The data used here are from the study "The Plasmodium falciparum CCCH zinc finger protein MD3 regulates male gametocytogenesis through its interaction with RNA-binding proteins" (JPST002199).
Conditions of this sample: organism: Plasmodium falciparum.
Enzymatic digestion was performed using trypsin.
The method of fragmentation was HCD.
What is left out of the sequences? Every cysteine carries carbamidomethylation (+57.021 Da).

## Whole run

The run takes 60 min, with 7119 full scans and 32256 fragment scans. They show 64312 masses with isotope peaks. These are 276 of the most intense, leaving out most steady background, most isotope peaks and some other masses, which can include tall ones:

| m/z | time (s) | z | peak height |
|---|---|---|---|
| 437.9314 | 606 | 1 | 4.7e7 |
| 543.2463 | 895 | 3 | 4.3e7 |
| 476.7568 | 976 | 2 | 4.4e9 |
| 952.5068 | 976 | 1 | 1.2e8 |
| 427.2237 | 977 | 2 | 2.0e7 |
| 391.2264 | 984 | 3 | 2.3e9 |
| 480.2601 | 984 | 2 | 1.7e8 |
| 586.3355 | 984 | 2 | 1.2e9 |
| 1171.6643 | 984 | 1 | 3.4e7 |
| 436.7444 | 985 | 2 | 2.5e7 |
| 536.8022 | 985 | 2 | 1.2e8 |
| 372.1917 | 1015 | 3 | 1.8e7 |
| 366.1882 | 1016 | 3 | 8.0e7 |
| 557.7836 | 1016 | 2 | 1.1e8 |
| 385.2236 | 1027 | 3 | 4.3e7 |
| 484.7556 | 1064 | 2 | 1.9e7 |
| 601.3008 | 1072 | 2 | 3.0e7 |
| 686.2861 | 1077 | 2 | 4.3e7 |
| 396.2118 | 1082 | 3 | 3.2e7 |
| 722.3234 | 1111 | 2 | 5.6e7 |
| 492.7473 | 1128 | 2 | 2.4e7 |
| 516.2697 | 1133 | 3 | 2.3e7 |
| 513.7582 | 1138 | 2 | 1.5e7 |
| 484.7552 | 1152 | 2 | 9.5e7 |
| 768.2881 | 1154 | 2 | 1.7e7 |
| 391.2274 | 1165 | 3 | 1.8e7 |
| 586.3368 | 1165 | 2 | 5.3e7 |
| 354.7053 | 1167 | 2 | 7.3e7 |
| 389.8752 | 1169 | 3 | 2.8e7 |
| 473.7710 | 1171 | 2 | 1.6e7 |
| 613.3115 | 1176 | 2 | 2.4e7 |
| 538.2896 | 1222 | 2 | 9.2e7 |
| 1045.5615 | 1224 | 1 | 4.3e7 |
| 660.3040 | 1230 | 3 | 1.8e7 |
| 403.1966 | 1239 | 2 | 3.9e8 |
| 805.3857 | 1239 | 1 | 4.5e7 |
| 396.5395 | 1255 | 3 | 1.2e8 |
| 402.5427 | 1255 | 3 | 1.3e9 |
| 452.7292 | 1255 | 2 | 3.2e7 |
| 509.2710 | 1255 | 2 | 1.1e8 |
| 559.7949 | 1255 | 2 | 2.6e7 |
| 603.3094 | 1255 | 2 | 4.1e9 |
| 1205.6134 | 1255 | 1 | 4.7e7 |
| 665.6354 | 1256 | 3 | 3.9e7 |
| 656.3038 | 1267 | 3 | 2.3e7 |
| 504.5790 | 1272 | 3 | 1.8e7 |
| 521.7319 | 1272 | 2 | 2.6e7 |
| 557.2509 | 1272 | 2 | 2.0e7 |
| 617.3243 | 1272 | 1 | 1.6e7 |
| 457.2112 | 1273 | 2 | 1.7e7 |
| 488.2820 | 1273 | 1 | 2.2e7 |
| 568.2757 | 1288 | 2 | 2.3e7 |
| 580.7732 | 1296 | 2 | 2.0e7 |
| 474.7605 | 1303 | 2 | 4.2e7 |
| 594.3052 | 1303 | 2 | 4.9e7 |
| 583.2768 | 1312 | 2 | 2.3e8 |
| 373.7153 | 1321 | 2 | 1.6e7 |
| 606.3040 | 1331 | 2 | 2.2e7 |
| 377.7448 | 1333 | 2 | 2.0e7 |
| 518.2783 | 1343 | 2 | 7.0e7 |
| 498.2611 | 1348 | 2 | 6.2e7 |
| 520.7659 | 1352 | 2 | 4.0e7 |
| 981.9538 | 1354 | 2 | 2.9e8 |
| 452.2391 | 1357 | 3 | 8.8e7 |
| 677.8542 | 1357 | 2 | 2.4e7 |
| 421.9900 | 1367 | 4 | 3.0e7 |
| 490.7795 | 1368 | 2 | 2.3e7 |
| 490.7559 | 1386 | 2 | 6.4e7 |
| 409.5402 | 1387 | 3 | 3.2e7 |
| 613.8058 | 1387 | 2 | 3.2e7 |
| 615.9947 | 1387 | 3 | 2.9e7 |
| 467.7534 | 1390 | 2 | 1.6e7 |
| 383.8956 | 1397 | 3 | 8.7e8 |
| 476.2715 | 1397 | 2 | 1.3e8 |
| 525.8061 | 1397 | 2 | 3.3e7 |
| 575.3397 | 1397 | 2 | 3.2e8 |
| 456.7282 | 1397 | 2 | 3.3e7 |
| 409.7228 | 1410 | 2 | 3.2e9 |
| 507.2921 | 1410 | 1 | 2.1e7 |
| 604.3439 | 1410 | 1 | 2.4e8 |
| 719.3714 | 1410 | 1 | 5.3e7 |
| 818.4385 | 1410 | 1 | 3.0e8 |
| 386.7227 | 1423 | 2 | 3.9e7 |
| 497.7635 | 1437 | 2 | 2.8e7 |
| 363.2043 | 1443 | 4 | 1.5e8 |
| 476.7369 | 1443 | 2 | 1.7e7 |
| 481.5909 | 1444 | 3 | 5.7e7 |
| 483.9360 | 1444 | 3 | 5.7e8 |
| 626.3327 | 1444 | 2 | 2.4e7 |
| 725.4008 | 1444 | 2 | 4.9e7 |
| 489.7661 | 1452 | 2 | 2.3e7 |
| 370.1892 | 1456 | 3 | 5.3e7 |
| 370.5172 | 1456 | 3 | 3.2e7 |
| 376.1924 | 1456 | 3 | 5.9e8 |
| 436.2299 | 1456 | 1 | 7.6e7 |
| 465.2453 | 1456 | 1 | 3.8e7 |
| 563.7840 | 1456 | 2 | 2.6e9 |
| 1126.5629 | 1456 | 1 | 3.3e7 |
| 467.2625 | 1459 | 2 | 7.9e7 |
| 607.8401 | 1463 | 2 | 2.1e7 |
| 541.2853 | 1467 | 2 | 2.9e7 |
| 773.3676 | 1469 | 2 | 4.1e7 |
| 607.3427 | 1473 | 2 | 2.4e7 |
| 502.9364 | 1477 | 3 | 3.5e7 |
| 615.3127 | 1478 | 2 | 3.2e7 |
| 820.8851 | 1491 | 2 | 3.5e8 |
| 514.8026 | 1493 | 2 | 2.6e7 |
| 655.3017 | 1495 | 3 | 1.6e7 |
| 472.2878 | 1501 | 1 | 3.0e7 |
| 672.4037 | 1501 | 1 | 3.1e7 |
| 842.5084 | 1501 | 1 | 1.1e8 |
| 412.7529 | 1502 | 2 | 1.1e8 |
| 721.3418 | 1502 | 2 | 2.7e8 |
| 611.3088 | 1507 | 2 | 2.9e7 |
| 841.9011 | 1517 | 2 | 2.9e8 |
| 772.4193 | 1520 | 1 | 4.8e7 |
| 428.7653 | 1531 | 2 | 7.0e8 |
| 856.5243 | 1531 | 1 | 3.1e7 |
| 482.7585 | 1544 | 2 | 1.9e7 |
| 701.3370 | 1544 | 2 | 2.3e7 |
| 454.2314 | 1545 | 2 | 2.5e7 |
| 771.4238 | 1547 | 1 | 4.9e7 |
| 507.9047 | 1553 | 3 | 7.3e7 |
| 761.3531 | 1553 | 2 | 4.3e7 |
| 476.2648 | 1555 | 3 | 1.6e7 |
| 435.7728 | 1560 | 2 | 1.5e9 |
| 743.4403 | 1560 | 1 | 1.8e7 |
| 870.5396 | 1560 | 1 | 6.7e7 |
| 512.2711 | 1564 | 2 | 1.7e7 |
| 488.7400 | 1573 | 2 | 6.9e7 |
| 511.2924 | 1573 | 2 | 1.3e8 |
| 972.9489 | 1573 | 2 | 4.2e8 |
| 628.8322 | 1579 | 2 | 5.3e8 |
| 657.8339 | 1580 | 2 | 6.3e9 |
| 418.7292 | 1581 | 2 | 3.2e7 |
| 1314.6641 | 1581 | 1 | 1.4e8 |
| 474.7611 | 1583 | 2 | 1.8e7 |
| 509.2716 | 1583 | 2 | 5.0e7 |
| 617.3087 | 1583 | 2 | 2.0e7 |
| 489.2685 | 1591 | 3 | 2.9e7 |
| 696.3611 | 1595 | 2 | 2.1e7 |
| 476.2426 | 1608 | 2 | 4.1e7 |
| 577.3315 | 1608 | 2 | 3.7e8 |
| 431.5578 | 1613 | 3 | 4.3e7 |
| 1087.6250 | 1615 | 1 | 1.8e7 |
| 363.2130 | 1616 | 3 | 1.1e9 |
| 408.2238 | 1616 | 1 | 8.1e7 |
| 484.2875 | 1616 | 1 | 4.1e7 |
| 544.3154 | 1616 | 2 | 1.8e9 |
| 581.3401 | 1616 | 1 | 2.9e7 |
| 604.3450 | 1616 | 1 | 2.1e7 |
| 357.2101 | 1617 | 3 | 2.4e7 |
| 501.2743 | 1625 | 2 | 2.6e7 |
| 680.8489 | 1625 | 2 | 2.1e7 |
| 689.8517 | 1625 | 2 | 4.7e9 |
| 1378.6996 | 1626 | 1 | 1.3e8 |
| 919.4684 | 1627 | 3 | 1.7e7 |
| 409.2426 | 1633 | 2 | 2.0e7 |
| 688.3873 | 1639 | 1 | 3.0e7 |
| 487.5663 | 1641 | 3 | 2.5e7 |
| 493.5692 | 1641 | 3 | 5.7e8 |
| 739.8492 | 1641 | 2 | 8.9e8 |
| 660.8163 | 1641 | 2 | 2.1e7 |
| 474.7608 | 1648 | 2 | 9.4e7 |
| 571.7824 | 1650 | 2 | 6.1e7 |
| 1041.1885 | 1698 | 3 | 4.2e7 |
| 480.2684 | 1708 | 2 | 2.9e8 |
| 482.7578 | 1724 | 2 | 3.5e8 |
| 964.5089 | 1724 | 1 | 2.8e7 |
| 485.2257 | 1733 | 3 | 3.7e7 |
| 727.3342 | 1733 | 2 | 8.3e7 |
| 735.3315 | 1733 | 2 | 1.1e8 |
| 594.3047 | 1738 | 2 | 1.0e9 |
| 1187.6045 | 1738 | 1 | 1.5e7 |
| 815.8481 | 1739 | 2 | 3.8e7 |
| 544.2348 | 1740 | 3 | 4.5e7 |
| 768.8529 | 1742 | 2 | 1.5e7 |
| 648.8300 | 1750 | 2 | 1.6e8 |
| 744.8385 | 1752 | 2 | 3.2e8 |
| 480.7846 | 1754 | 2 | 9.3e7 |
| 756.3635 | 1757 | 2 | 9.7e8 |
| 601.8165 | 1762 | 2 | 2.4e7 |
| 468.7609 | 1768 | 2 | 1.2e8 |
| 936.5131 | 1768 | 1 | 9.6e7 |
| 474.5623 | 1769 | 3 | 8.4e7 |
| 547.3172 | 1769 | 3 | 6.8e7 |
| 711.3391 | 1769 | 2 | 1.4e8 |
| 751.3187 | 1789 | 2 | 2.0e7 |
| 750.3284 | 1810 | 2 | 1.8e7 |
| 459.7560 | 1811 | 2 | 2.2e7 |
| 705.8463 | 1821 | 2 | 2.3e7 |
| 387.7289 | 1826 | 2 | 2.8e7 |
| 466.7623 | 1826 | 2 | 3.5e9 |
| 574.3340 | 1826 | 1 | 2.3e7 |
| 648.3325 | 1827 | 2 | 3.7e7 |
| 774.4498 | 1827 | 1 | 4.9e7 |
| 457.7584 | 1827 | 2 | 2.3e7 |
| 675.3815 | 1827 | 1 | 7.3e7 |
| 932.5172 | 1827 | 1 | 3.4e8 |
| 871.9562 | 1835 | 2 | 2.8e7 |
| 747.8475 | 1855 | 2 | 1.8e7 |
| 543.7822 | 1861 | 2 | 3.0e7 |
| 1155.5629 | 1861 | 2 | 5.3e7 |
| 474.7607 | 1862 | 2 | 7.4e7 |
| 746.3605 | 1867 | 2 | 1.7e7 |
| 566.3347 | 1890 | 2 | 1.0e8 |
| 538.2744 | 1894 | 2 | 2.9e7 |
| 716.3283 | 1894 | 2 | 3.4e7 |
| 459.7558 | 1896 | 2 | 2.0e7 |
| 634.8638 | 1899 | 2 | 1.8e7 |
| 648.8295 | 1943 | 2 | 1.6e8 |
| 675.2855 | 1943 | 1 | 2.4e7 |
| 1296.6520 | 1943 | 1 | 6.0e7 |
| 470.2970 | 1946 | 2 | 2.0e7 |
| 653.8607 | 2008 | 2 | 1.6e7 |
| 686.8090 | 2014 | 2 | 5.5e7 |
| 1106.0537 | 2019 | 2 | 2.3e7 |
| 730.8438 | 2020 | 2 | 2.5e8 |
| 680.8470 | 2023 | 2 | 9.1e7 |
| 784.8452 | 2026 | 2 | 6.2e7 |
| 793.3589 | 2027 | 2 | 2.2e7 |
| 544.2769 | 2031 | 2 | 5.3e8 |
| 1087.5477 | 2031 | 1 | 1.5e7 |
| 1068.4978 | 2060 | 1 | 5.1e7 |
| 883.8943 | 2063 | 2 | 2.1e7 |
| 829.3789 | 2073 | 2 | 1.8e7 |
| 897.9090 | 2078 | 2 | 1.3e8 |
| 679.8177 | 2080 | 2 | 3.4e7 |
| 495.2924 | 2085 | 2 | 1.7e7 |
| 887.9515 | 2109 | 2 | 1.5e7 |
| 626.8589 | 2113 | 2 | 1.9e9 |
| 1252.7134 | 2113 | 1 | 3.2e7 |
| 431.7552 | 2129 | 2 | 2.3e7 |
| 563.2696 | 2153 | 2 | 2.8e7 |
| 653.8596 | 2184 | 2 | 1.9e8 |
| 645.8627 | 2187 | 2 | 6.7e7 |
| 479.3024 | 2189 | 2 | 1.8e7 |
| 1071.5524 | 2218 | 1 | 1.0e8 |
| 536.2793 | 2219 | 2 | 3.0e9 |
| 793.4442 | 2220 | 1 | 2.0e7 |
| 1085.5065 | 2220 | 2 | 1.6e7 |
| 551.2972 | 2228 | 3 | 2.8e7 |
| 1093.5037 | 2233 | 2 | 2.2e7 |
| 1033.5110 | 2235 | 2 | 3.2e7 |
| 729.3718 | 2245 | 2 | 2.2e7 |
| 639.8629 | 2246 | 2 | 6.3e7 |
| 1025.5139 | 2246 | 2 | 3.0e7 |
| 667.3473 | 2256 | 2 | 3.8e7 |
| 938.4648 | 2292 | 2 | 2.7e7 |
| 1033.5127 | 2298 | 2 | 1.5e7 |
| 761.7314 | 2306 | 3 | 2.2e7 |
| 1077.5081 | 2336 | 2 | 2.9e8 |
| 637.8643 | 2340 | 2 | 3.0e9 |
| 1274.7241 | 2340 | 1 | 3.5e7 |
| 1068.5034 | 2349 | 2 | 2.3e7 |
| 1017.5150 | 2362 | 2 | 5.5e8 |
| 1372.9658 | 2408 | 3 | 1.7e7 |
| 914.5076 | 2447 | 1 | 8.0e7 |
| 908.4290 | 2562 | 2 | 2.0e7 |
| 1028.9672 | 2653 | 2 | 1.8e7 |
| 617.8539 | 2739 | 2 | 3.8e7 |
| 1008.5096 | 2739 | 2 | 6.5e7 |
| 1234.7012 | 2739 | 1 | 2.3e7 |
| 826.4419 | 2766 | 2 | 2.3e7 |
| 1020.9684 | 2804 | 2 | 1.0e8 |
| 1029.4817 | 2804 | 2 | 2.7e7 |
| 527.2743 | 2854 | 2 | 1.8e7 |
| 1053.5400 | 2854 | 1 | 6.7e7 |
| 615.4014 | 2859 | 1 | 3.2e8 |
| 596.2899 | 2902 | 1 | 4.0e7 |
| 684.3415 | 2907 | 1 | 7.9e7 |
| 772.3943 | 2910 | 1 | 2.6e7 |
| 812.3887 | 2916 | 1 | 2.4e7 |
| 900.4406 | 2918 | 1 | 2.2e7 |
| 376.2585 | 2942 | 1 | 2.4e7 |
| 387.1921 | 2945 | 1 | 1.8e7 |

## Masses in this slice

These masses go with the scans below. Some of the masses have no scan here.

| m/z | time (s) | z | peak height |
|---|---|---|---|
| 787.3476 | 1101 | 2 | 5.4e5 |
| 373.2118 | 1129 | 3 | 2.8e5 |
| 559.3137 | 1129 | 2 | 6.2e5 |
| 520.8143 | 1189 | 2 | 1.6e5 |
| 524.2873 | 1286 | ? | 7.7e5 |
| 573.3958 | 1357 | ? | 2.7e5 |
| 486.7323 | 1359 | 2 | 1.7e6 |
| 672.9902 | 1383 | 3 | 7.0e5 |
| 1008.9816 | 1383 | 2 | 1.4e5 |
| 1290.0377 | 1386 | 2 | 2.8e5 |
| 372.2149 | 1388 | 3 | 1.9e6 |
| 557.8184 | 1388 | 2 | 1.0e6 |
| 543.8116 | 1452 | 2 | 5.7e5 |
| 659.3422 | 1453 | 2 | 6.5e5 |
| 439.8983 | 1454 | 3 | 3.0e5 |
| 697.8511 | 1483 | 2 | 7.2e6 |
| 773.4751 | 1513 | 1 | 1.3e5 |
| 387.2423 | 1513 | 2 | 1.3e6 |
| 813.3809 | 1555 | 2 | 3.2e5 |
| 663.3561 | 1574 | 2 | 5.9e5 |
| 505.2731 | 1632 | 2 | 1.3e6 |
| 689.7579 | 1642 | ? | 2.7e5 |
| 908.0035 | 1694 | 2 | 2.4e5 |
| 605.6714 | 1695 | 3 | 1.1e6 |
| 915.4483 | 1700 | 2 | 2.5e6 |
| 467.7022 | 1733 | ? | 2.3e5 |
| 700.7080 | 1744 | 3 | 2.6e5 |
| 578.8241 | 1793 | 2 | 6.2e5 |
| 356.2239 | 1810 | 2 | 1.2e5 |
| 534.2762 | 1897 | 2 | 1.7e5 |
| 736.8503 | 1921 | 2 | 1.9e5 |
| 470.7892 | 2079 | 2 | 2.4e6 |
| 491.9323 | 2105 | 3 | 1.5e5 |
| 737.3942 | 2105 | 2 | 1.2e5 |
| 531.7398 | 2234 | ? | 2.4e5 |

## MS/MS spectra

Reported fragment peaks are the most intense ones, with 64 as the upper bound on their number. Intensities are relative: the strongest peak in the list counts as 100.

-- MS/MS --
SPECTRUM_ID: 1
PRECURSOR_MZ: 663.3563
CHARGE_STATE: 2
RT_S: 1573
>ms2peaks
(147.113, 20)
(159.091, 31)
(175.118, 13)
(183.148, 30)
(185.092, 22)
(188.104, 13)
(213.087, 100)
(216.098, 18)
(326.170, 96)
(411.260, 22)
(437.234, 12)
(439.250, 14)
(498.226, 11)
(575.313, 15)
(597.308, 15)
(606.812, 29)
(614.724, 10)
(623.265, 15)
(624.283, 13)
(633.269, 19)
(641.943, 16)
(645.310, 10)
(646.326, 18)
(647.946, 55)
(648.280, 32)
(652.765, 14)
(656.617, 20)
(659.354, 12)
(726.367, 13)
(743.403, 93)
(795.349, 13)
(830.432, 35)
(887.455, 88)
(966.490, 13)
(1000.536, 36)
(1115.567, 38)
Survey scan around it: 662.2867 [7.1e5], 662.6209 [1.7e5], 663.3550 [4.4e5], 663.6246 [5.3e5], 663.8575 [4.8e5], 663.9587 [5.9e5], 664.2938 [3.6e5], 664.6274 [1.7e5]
Annotation: {"147.113": "y1 +K", "575.313": "y5", "743.403": "y7 +PA", "830.432": "y8 +S", "887.455": "y9 +G", "1000.536": "y10 +I", "1115.567": "y11 +D", "606.812": "y12^2 +P", "326.170": "b3 +LPD", "439.250": "b4 +I", "966.490": "b10", "183.148": "a2", "411.260": "a4", "185.092": "internal-SP", "188.104": "internal-TN-28", "213.087": "internal-PD", "216.098": "internal-TN", "498.226": "internal-PATNN"}
Shortlist:
- LPDIGSPATNNVK [0.99]

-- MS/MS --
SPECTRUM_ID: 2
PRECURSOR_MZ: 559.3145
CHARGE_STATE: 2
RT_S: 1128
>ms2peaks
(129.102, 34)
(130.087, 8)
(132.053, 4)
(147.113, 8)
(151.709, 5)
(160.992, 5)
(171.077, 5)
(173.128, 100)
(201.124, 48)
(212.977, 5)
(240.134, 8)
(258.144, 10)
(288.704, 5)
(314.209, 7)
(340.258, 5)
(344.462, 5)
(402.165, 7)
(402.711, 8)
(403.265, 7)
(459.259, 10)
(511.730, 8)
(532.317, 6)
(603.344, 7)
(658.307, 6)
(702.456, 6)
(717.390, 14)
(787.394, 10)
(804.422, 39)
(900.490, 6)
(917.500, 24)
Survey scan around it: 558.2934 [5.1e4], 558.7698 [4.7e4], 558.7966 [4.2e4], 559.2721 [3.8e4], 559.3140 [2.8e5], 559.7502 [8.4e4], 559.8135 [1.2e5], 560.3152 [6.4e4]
Annotation: {"147.113": "y1 +K", "403.265": "y3 +KQ", "532.317": "y4 +E", "603.344": "y5 +A", "717.390": "y6 +N", "804.422": "y7 +S", "402.711": "y7^2", "917.500": "y8 +L", "459.259": "y8^2", "201.124": "b2 +SL", "314.209": "b3 +L", "129.102": "y1-18", "130.087": "y1-17", "258.144": "y2-17", "787.394": "y7-17", "900.490": "y8-17", "173.128": "a2", "402.165": "internal-SNAE"}
Shortlist:
- SLLSNAEKQK [0.99]

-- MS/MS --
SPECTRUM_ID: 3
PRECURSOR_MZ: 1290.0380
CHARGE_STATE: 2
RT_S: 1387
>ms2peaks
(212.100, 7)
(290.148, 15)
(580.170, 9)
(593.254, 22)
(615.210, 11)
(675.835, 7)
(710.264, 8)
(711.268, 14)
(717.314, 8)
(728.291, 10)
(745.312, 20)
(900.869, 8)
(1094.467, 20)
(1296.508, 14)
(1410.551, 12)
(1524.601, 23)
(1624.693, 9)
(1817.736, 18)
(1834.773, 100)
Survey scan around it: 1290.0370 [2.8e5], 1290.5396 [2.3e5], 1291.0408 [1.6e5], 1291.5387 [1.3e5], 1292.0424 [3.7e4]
Annotation: {"290.148": "y2 +DR", "593.254": "y5 +TSD", "1094.467": "y9", "1296.508": "y11 +SD", "1410.551": "y12 +N", "1524.601": "y13 +N", "1834.773": "y16 +PNV", "745.312": "b7", "1817.736": "y16-17", "615.210": "b6-17", "728.291": "b7-17", "717.314": "a7"}
Shortlist:
- NSSNDNIPNVNNSDNCNLTSDDR [0.90]

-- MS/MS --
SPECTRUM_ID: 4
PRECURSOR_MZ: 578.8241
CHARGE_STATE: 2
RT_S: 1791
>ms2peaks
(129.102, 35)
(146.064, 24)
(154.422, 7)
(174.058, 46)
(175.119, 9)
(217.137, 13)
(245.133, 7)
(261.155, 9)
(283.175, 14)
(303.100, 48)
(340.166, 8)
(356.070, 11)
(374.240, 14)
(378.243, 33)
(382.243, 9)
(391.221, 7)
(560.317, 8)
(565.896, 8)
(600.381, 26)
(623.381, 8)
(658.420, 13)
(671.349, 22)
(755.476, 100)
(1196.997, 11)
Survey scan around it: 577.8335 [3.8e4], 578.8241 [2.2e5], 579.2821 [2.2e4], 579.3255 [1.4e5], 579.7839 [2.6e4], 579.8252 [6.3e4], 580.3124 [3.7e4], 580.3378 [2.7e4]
Annotation: {"261.155": "y3 +GGK", "374.240": "y4 +I", "658.420": "y7 +GKV", "755.476": "y8 +P", "378.243": "y8^2", "174.058": "b1 +(+42.01)-M", "303.100": "b2 +E", "129.102": "y1-18", "146.064": "a1", "283.175": "internal-PGK", "382.243": "internal-VPGK"}
Shortlist:
- (+42.01)-MEVPGKVIGGK [0.99]

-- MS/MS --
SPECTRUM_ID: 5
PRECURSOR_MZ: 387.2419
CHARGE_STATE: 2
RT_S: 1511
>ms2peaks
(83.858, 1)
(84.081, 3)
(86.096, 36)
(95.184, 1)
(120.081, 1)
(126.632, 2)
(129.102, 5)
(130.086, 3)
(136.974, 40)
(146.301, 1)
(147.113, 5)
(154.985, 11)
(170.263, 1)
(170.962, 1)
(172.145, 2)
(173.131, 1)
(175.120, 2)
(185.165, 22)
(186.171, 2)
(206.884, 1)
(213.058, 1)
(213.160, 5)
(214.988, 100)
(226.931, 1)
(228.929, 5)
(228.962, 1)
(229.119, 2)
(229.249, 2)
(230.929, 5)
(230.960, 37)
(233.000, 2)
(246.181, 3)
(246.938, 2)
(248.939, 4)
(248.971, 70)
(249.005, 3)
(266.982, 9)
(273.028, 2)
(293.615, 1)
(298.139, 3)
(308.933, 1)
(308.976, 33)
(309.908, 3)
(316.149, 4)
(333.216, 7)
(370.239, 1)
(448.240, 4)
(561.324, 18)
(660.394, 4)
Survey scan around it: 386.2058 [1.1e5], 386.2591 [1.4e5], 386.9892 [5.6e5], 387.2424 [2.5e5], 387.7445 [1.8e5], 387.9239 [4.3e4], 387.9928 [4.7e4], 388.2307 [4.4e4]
Annotation: {"147.113": "y1 +K", "246.181": "y2 +V", "333.216": "y3 +S", "448.240": "y4 +D", "561.324": "y5 +L", "660.394": "y6 +V", "213.160": "b2 +LV", "129.102": "y1-18", "130.086": "y1-17", "185.165": "a2", "298.139": "internal-LDS-18", "316.149": "internal-LDS", "84.081": "immonium K-17", "86.096": "immonium L/I"}
Shortlist:
- LVLDSVK [0.95]

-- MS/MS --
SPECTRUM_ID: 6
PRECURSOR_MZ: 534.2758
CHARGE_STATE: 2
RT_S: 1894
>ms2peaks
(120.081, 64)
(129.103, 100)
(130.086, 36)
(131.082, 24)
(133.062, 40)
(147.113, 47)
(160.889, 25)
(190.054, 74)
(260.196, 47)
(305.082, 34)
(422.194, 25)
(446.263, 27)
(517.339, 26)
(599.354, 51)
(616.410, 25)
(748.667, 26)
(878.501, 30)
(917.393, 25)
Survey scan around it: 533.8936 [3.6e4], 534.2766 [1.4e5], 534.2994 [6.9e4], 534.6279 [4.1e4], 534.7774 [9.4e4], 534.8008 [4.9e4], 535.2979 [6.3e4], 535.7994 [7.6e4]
Annotation: {"147.113": "y1 +K", "260.196": "y2 +L", "517.339": "y4 +KE", "616.410": "y5 +V", "878.501": "y7 +DF", "190.054": "b1 +(+42.01)-M(+15.99)", "305.082": "b2 +D", "129.103": "y1-18", "130.086": "y1-17", "120.081": "immonium F"}
Shortlist:
- (+42.01)-M(+15.99)DFVKELK [0.99]

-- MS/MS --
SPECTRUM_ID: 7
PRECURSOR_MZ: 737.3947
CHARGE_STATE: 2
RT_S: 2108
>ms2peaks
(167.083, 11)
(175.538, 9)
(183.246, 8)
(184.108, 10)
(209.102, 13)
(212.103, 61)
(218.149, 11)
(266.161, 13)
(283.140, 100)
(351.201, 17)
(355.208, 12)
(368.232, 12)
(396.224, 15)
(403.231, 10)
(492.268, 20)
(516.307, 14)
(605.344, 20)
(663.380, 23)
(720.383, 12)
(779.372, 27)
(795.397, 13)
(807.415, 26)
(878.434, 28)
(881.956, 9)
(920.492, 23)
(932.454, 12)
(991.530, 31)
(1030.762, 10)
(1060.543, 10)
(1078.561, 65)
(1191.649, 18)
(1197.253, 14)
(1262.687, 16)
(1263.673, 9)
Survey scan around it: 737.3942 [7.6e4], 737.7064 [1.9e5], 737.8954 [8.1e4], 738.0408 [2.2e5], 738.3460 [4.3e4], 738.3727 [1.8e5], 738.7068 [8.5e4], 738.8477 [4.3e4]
Annotation: {"355.208": "y3 +AHK", "492.268": "y4 +H", "605.344": "y5 +L", "720.383": "y6 +D", "807.415": "y7 +S", "920.492": "y8 +L", "991.530": "y9 +A", "1078.561": "y10 +S", "1191.649": "y11 +L", "1262.687": "y12 +A", "212.103": "b2 +PN", "283.140": "b3 +A", "396.224": "b4 +L", "266.161": "y2-18", "1060.543": "y10-18", "184.108": "a2", "209.102": "internal-HA"}
Shortlist:
- PNALSALSDLHAHK [0.99]

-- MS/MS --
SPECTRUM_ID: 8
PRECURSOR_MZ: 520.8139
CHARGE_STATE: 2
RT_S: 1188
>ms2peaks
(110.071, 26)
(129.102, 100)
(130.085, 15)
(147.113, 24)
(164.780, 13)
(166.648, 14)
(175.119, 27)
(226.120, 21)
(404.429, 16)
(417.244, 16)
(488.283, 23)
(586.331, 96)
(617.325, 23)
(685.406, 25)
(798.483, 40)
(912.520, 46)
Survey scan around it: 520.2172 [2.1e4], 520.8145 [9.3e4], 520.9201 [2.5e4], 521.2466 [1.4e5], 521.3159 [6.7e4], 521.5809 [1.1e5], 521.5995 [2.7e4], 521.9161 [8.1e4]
Annotation: {"175.119": "y1 +R", "586.331": "y5", "685.406": "y6 +V", "798.483": "y7 +I", "912.520": "y8 +N", "226.120": "b2-17"}
Shortlist:
- KNIVPQVSR [0.99]

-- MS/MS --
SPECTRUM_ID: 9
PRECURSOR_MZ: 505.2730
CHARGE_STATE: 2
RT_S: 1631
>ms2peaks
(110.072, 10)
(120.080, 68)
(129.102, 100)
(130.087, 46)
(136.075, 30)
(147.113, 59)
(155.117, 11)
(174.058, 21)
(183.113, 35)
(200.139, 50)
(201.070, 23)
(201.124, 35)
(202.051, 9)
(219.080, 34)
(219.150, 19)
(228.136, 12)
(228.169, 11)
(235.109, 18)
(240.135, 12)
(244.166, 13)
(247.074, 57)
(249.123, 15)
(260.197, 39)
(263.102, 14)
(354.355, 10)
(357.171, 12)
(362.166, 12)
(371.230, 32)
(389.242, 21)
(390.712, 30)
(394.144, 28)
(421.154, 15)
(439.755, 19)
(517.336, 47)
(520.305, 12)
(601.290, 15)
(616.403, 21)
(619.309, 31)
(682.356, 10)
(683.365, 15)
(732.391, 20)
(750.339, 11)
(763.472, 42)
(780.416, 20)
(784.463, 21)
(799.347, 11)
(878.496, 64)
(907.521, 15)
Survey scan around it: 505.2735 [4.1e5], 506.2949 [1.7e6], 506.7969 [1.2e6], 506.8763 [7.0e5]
Compared with scan 6, this peptide measures about 58.01 Da lighter. The peaks in common include that scan's y1, y2, y4, y5 and y7. Shifted by that mass: scan 6's b2 to 247.074.
Annotation: {"147.113": "y1 +K", "260.197": "y2 +L", "389.242": "y3 +E", "517.336": "y4 +K", "616.403": "y5 +V", "763.472": "y6 +F", "878.496": "y7 +D", "439.755": "y7^2", "247.074": "b2 +MD", "394.144": "b3 +F", "750.339": "b6 +VKE", "129.102": "y1-18", "130.087": "y1-17", "371.230": "y3-18", "219.080": "a2", "228.169": "internal-VK", "235.109": "internal-DF-28", "263.102": "internal-DF", "120.080": "immonium F"}
Shortlist:
- MDFVKELK [0.99]

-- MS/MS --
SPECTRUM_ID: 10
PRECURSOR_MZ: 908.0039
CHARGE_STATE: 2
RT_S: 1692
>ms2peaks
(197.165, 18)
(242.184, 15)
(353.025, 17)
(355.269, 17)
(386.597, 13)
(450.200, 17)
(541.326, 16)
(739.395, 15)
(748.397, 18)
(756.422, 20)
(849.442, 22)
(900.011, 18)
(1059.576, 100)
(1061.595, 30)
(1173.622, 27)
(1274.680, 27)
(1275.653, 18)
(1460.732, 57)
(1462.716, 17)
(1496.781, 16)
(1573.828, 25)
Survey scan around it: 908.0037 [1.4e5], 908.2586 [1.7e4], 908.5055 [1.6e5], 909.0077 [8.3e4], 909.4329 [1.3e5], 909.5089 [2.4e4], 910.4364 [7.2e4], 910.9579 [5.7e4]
Annotation: {"748.397": "y7", "849.442": "y8 +T", "1059.576": "y10 +PL", "1173.622": "y11 +N", "1274.680": "y12 +T", "1460.732": "y14 +GE", "1573.828": "y15 +I", "242.184": "b2 +KL", "355.269": "b3 +I", "541.326": "b5 +GE", "756.422": "b7 +TN", "739.395": "b7-17"}
Shortlist:
- KLIGETNPLTSNTGTIR [0.90]

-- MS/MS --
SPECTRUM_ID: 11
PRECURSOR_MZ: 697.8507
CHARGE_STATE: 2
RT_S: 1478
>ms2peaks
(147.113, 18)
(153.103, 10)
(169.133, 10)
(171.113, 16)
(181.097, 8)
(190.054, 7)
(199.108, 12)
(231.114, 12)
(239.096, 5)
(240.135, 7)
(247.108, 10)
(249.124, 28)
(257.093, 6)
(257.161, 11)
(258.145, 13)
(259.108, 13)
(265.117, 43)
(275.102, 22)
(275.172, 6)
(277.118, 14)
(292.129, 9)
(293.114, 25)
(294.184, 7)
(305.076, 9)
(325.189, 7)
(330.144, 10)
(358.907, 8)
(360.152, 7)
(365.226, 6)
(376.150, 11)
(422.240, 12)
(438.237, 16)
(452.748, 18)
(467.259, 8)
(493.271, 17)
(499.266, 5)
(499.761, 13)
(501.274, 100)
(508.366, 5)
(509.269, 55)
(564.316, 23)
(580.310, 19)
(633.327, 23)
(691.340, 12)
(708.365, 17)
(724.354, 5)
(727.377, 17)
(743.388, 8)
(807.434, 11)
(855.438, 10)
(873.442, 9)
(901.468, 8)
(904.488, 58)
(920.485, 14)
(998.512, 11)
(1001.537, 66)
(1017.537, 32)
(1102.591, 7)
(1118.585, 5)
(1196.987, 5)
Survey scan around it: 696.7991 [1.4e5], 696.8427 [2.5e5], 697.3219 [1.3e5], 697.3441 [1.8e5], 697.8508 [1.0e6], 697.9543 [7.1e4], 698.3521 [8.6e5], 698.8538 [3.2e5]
Annotation: no assignments
Shortlist: unassigned

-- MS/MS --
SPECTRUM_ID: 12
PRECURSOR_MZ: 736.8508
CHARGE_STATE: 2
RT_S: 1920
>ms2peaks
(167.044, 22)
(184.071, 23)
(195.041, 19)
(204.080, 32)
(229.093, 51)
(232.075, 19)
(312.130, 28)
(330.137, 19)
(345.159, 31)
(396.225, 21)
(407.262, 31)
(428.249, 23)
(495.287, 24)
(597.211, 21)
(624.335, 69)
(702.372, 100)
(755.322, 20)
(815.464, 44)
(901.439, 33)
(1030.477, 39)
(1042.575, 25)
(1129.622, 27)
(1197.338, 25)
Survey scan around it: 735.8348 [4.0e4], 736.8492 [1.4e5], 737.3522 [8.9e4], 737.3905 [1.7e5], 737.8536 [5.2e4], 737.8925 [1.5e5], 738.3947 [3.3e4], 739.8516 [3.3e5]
Annotation: {"407.262": "y3 +FLK", "901.439": "y7", "1030.477": "y8 +E", "229.093": "b2 +NN", "330.137": "b3 +T", "312.130": "b3-18"}
Shortlist:
- NNTLESDEYFLK [0.90]

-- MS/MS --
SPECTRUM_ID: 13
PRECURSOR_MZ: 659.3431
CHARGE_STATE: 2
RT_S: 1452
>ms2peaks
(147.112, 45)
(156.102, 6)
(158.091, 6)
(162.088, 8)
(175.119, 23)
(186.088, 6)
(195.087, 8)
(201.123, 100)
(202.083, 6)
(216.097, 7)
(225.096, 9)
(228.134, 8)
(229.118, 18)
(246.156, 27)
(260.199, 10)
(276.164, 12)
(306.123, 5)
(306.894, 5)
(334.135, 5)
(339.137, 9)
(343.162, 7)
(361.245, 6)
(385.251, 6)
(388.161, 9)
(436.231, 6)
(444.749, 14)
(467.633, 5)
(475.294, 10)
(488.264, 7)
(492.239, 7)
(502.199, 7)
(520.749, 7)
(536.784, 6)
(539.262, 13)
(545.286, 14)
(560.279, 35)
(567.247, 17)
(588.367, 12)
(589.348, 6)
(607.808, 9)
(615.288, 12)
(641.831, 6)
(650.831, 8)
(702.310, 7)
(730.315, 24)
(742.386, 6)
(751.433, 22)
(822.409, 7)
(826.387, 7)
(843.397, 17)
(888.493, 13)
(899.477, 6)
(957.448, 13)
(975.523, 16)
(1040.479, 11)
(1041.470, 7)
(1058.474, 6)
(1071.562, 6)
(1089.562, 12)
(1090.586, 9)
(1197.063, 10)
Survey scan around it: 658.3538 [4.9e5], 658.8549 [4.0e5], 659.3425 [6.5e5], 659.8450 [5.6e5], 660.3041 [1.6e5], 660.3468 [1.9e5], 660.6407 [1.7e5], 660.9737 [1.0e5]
Annotation: {"147.112": "y1 +K", "260.199": "y2 +I", "361.245": "y3 +T", "475.294": "y4 +N", "588.367": "y5 +I", "751.433": "y6 +Y", "888.493": "y7 +H", "444.749": "y7^2", "975.523": "y8 +S", "488.264": "y8^2", "1089.562": "y9 +N", "545.286": "y9^2", "229.118": "b2 +DI", "343.162": "b3 +N", "567.247": "b5 +SH", "730.315": "b6 +Y", "843.397": "b7 +I", "957.448": "b8 +N", "1058.474": "b9 +T", "436.231": "y7-17^2", "1071.562": "y9-18", "1040.479": "b9-18", "1041.470": "b9-17", "520.749": "b9-18^2", "201.123": "a2", "650.831": "precursor-17^2", "202.083": "internal-NS", "216.097": "internal-NT", "225.096": "internal-SH", "228.134": "internal-IN", "388.161": "internal-SHY", "502.199": "internal-NSHY"}
Shortlist:
- DINSHYINTIK [0.99]

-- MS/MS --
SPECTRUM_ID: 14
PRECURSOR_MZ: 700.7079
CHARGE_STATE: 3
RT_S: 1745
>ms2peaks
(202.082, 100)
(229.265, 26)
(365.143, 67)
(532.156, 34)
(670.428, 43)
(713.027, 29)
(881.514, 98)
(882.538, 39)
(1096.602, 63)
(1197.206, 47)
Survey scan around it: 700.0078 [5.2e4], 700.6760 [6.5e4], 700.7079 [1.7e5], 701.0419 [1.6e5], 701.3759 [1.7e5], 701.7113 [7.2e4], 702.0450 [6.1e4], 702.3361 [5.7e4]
Annotation: {"881.514": "y8", "1096.602": "y10 +SQ", "202.082": "b2 +SN", "365.143": "b3 +Y"}
Shortlist:
- SNYVIGELQSQPNPALKNK [0.90]

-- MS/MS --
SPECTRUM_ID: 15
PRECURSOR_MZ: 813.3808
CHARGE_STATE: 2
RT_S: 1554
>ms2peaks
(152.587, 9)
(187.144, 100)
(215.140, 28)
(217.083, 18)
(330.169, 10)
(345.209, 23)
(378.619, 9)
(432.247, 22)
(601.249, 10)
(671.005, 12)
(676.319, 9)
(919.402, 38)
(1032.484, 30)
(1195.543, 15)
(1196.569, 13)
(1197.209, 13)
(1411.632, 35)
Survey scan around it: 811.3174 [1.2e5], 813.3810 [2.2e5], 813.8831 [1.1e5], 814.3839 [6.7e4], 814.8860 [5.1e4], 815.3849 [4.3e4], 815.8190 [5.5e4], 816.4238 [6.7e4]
Annotation: {"345.209": "y3 +PTK", "432.247": "y4 +S", "676.319": "y6 +ED", "919.402": "y8 +NE", "1032.484": "y9 +I", "1195.543": "y10 +Y", "1411.632": "y12 +DT", "215.140": "b2 +TL", "330.169": "b3 +D", "187.144": "a2", "217.083": "internal-DT"}
Shortlist:
- TLDTYINEEDSPTK [0.99]

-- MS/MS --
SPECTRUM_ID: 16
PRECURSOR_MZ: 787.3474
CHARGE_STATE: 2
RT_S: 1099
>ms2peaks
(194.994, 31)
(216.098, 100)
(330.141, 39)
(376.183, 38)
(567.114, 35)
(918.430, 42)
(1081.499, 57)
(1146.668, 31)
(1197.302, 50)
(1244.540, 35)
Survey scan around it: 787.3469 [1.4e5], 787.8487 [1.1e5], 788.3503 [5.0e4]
Annotation: {"376.183": "y3 +NDK", "918.430": "y8", "1081.499": "y9 +Y", "1244.540": "y10 +Y", "216.098": "b2 +SQ", "330.141": "b3 +N"}
Shortlist:
- SQNYYNNNSLNDK [0.90]

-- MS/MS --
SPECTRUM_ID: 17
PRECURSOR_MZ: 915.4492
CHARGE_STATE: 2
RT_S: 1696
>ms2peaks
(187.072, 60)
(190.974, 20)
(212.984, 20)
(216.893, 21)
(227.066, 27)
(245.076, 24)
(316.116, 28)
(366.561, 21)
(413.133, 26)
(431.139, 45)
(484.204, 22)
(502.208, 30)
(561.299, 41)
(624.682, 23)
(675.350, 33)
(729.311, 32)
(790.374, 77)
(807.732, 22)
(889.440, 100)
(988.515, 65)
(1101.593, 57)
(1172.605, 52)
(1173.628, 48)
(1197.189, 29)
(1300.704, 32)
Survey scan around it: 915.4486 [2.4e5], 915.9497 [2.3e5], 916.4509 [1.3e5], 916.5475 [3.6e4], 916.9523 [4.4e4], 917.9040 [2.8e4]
Annotation: {"561.299": "y6", "675.350": "y7 +N", "790.374": "y8 +D", "889.440": "y9 +V", "988.515": "y10 +V", "1101.593": "y11 +L", "1172.605": "y12 +A", "1300.704": "y13 +Q", "187.072": "b2 +GE", "316.116": "b3 +E", "431.139": "b4 +D", "729.311": "b7 +VQA", "413.133": "b4-18", "227.066": "internal-ED-18", "245.076": "internal-ED"}
Shortlist:
- GEEDVQALVVDNGSGNVK [0.99]

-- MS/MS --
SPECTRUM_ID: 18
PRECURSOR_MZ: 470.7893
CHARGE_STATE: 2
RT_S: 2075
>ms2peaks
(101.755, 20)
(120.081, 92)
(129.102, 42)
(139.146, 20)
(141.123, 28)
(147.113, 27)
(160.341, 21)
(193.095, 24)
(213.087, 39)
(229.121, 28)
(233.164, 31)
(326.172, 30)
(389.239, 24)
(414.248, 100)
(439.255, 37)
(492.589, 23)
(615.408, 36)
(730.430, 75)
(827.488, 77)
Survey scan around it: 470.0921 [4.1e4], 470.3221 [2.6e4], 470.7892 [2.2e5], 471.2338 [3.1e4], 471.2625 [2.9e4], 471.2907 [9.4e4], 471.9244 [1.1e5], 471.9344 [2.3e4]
Annotation: {"147.113": "y1 +K", "389.239": "y3 +LE", "615.408": "y5 +IL", "730.430": "y6 +D", "827.488": "y7 +P", "414.248": "y7^2", "326.172": "b3 +IPD", "439.255": "b4 +I", "129.102": "y1-18", "213.087": "internal-PD", "229.121": "internal-DI"}
Shortlist:
- IPDILLEK [0.99]

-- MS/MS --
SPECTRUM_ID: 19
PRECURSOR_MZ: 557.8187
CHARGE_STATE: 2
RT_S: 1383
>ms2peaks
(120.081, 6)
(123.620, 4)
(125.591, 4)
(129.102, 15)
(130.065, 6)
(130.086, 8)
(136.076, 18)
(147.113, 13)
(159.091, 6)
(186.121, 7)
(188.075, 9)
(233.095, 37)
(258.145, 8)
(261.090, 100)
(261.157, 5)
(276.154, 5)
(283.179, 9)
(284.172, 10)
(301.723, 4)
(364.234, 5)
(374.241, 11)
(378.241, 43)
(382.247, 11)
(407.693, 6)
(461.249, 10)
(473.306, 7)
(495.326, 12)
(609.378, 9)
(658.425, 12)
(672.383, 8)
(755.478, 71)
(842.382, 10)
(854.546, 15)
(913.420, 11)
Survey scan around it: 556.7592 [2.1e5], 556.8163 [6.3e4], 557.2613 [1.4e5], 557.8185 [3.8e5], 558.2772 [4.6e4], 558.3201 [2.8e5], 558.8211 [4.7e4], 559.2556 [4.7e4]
Against scan 4, this peptide measures about 42.01 Da lighter. Shared peaks include that scan's y3, y4, y7, y8 and y8^2. Moved by the same mass: scan 4's b2 to 261.090.
Annotation: {"147.113": "y1 +K", "261.157": "y3 +GG", "374.241": "y4 +I", "473.306": "y5 +V", "658.425": "y7 +GK", "755.478": "y8 +P", "378.241": "y8^2", "854.546": "y9 +V", "261.090": "b2 +ME", "129.102": "y1-18", "130.086": "y1-17", "233.095": "a2", "283.179": "internal-PGK", "382.247": "internal-VPGK", "495.326": "internal-PGKVI"}
Shortlist:
- MEVPGKVIGGK [0.99]

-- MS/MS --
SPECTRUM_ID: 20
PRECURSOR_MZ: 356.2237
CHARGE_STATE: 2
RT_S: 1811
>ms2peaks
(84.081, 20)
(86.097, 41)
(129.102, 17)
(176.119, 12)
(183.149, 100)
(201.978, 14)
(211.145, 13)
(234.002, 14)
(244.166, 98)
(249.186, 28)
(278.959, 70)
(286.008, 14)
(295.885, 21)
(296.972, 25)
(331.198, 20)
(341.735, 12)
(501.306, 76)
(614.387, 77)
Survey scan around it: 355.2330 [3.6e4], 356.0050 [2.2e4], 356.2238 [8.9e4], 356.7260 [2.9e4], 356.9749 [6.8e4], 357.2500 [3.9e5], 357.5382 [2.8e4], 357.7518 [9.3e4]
Annotation: no assignments
Shortlist: not identified

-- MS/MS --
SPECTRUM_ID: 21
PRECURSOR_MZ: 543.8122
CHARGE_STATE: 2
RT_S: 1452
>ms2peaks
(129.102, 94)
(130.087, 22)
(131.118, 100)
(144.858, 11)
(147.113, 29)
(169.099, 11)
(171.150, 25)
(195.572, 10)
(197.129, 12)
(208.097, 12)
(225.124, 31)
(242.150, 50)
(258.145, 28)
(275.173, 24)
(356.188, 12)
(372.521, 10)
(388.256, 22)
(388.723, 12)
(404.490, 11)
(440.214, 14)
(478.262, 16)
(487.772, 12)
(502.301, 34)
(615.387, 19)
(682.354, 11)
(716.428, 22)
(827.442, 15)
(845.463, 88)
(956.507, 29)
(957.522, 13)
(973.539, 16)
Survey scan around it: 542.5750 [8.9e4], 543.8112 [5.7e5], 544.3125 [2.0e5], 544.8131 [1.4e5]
Annotation: {"147.113": "y1 +K", "275.173": "y2 +Q", "388.256": "y3 +L", "502.301": "y4 +N", "615.387": "y5 +I", "716.428": "y6 +T", "845.463": "y7 +E", "973.539": "y8 +Q", "242.150": "b2 +LQ", "129.102": "y1-18", "130.087": "y1-17", "258.145": "y2-17", "956.507": "y8-17", "478.262": "y8-18^2", "225.124": "b2-17", "682.354": "b6-17"}
Shortlist:
- LQETINLQK [0.99]

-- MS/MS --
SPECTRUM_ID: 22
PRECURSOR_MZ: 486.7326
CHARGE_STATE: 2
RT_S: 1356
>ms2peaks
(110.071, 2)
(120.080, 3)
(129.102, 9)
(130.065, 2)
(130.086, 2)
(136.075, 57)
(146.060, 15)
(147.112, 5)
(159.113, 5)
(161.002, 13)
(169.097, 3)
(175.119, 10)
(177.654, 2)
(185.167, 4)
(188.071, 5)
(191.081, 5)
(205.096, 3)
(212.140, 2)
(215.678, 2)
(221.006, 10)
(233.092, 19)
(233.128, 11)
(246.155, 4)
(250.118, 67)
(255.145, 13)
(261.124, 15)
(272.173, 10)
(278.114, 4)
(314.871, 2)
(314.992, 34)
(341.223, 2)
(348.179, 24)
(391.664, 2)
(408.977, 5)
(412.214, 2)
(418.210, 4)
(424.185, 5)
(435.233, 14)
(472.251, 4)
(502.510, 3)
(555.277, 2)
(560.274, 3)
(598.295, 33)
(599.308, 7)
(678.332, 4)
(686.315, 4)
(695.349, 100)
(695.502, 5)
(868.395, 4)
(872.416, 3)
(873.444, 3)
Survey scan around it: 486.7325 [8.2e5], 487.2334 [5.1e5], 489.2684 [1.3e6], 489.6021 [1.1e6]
Annotation: {"175.119": "y1 +R", "272.173": "y2 +P", "435.233": "y3 +Y", "598.295": "y4 +Y", "695.349": "y5 +P", "348.179": "y5^2", "278.114": "b2 +NY", "255.145": "y2-17", "418.210": "y3-17", "678.332": "y5-17", "250.118": "a2", "233.128": "internal-YP-28", "261.124": "internal-YP", "424.185": "internal-YPY", "136.075": "immonium Y"}
Shortlist:
- NYPYYPR [0.99]

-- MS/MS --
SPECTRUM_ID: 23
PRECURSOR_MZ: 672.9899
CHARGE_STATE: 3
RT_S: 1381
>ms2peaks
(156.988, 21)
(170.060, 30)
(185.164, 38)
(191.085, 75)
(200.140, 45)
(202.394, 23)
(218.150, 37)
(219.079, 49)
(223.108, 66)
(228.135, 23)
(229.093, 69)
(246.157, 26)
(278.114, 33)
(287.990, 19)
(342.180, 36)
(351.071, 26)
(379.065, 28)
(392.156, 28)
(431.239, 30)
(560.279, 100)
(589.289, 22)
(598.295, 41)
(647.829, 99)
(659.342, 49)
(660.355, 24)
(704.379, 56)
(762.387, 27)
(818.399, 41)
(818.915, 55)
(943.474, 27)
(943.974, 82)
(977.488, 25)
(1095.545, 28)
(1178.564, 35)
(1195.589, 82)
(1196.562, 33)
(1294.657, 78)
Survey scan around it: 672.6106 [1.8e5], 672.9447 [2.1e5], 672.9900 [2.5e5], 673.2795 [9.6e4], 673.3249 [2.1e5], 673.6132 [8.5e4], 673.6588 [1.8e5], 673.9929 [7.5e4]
Annotation: {"218.150": "y2 +AK", "1195.589": "y10", "598.295": "y10^2", "1294.657": "y11 +V", "647.829": "y11^2", "704.379": "y12^2 +I", "818.399": "y14^2 +NN", "943.474": "y16^2 +SY", "219.079": "b2 +MS", "200.140": "y2-18", "1178.564": "y10-17", "589.289": "y10-18^2", "191.085": "a2", "342.180": "internal-NNI", "392.156": "internal-YNN"}
Shortlist:
- MSYNNIVTNNRNYNTAK [0.90]

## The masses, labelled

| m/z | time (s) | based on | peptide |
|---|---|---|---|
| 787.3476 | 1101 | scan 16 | SQNYYNNNSLNDK |
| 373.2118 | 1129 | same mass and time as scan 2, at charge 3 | SLLSNAEKQK |
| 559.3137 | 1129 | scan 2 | SLLSNAEKQK |
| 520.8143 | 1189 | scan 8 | KNIVPQVSR |
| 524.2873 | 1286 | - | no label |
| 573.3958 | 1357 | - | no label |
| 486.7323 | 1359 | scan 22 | NYPYYPR |
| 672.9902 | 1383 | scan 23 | MSYNNIVTNNRNYNTAK |
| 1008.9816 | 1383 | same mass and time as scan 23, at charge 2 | MSYNNIVTNNRNYNTAK |
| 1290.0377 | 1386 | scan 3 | NSSNDNIPNVNNSDNCNLTSDDR |
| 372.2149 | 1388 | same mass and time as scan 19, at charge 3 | MEVPGKVIGGK |
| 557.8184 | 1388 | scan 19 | MEVPGKVIGGK |
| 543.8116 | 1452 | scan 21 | LQETINLQK |
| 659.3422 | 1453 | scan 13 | DINSHYINTIK |
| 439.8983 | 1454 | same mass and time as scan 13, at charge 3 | DINSHYINTIK |
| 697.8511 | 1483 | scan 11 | no label |
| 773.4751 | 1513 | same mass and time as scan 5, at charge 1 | LVLDSVK |
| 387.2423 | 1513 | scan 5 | LVLDSVK |
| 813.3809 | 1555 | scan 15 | TLDTYINEEDSPTK |
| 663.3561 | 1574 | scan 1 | LPDIGSPATNNVK |
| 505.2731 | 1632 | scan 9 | MDFVKELK |
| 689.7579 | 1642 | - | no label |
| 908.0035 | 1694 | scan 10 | KLIGETNPLTSNTGTIR |
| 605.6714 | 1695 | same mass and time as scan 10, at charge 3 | KLIGETNPLTSNTGTIR |
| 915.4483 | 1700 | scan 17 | GEEDVQALVVDNGSGNVK |
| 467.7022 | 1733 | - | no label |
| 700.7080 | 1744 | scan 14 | SNYVIGELQSQPNPALKNK |
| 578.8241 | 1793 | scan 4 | (+42.01)-MEVPGKVIGGK |
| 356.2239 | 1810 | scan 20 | no label |
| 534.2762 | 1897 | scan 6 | (+42.01)-M(+15.99)DFVKELK |
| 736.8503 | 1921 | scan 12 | NNTLESDEYFLK |
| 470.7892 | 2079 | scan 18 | IPDILLEK |
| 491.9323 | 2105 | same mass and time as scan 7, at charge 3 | PNALSALSDLHAHK |
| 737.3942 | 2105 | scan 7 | PNALSALSDLHAHK |
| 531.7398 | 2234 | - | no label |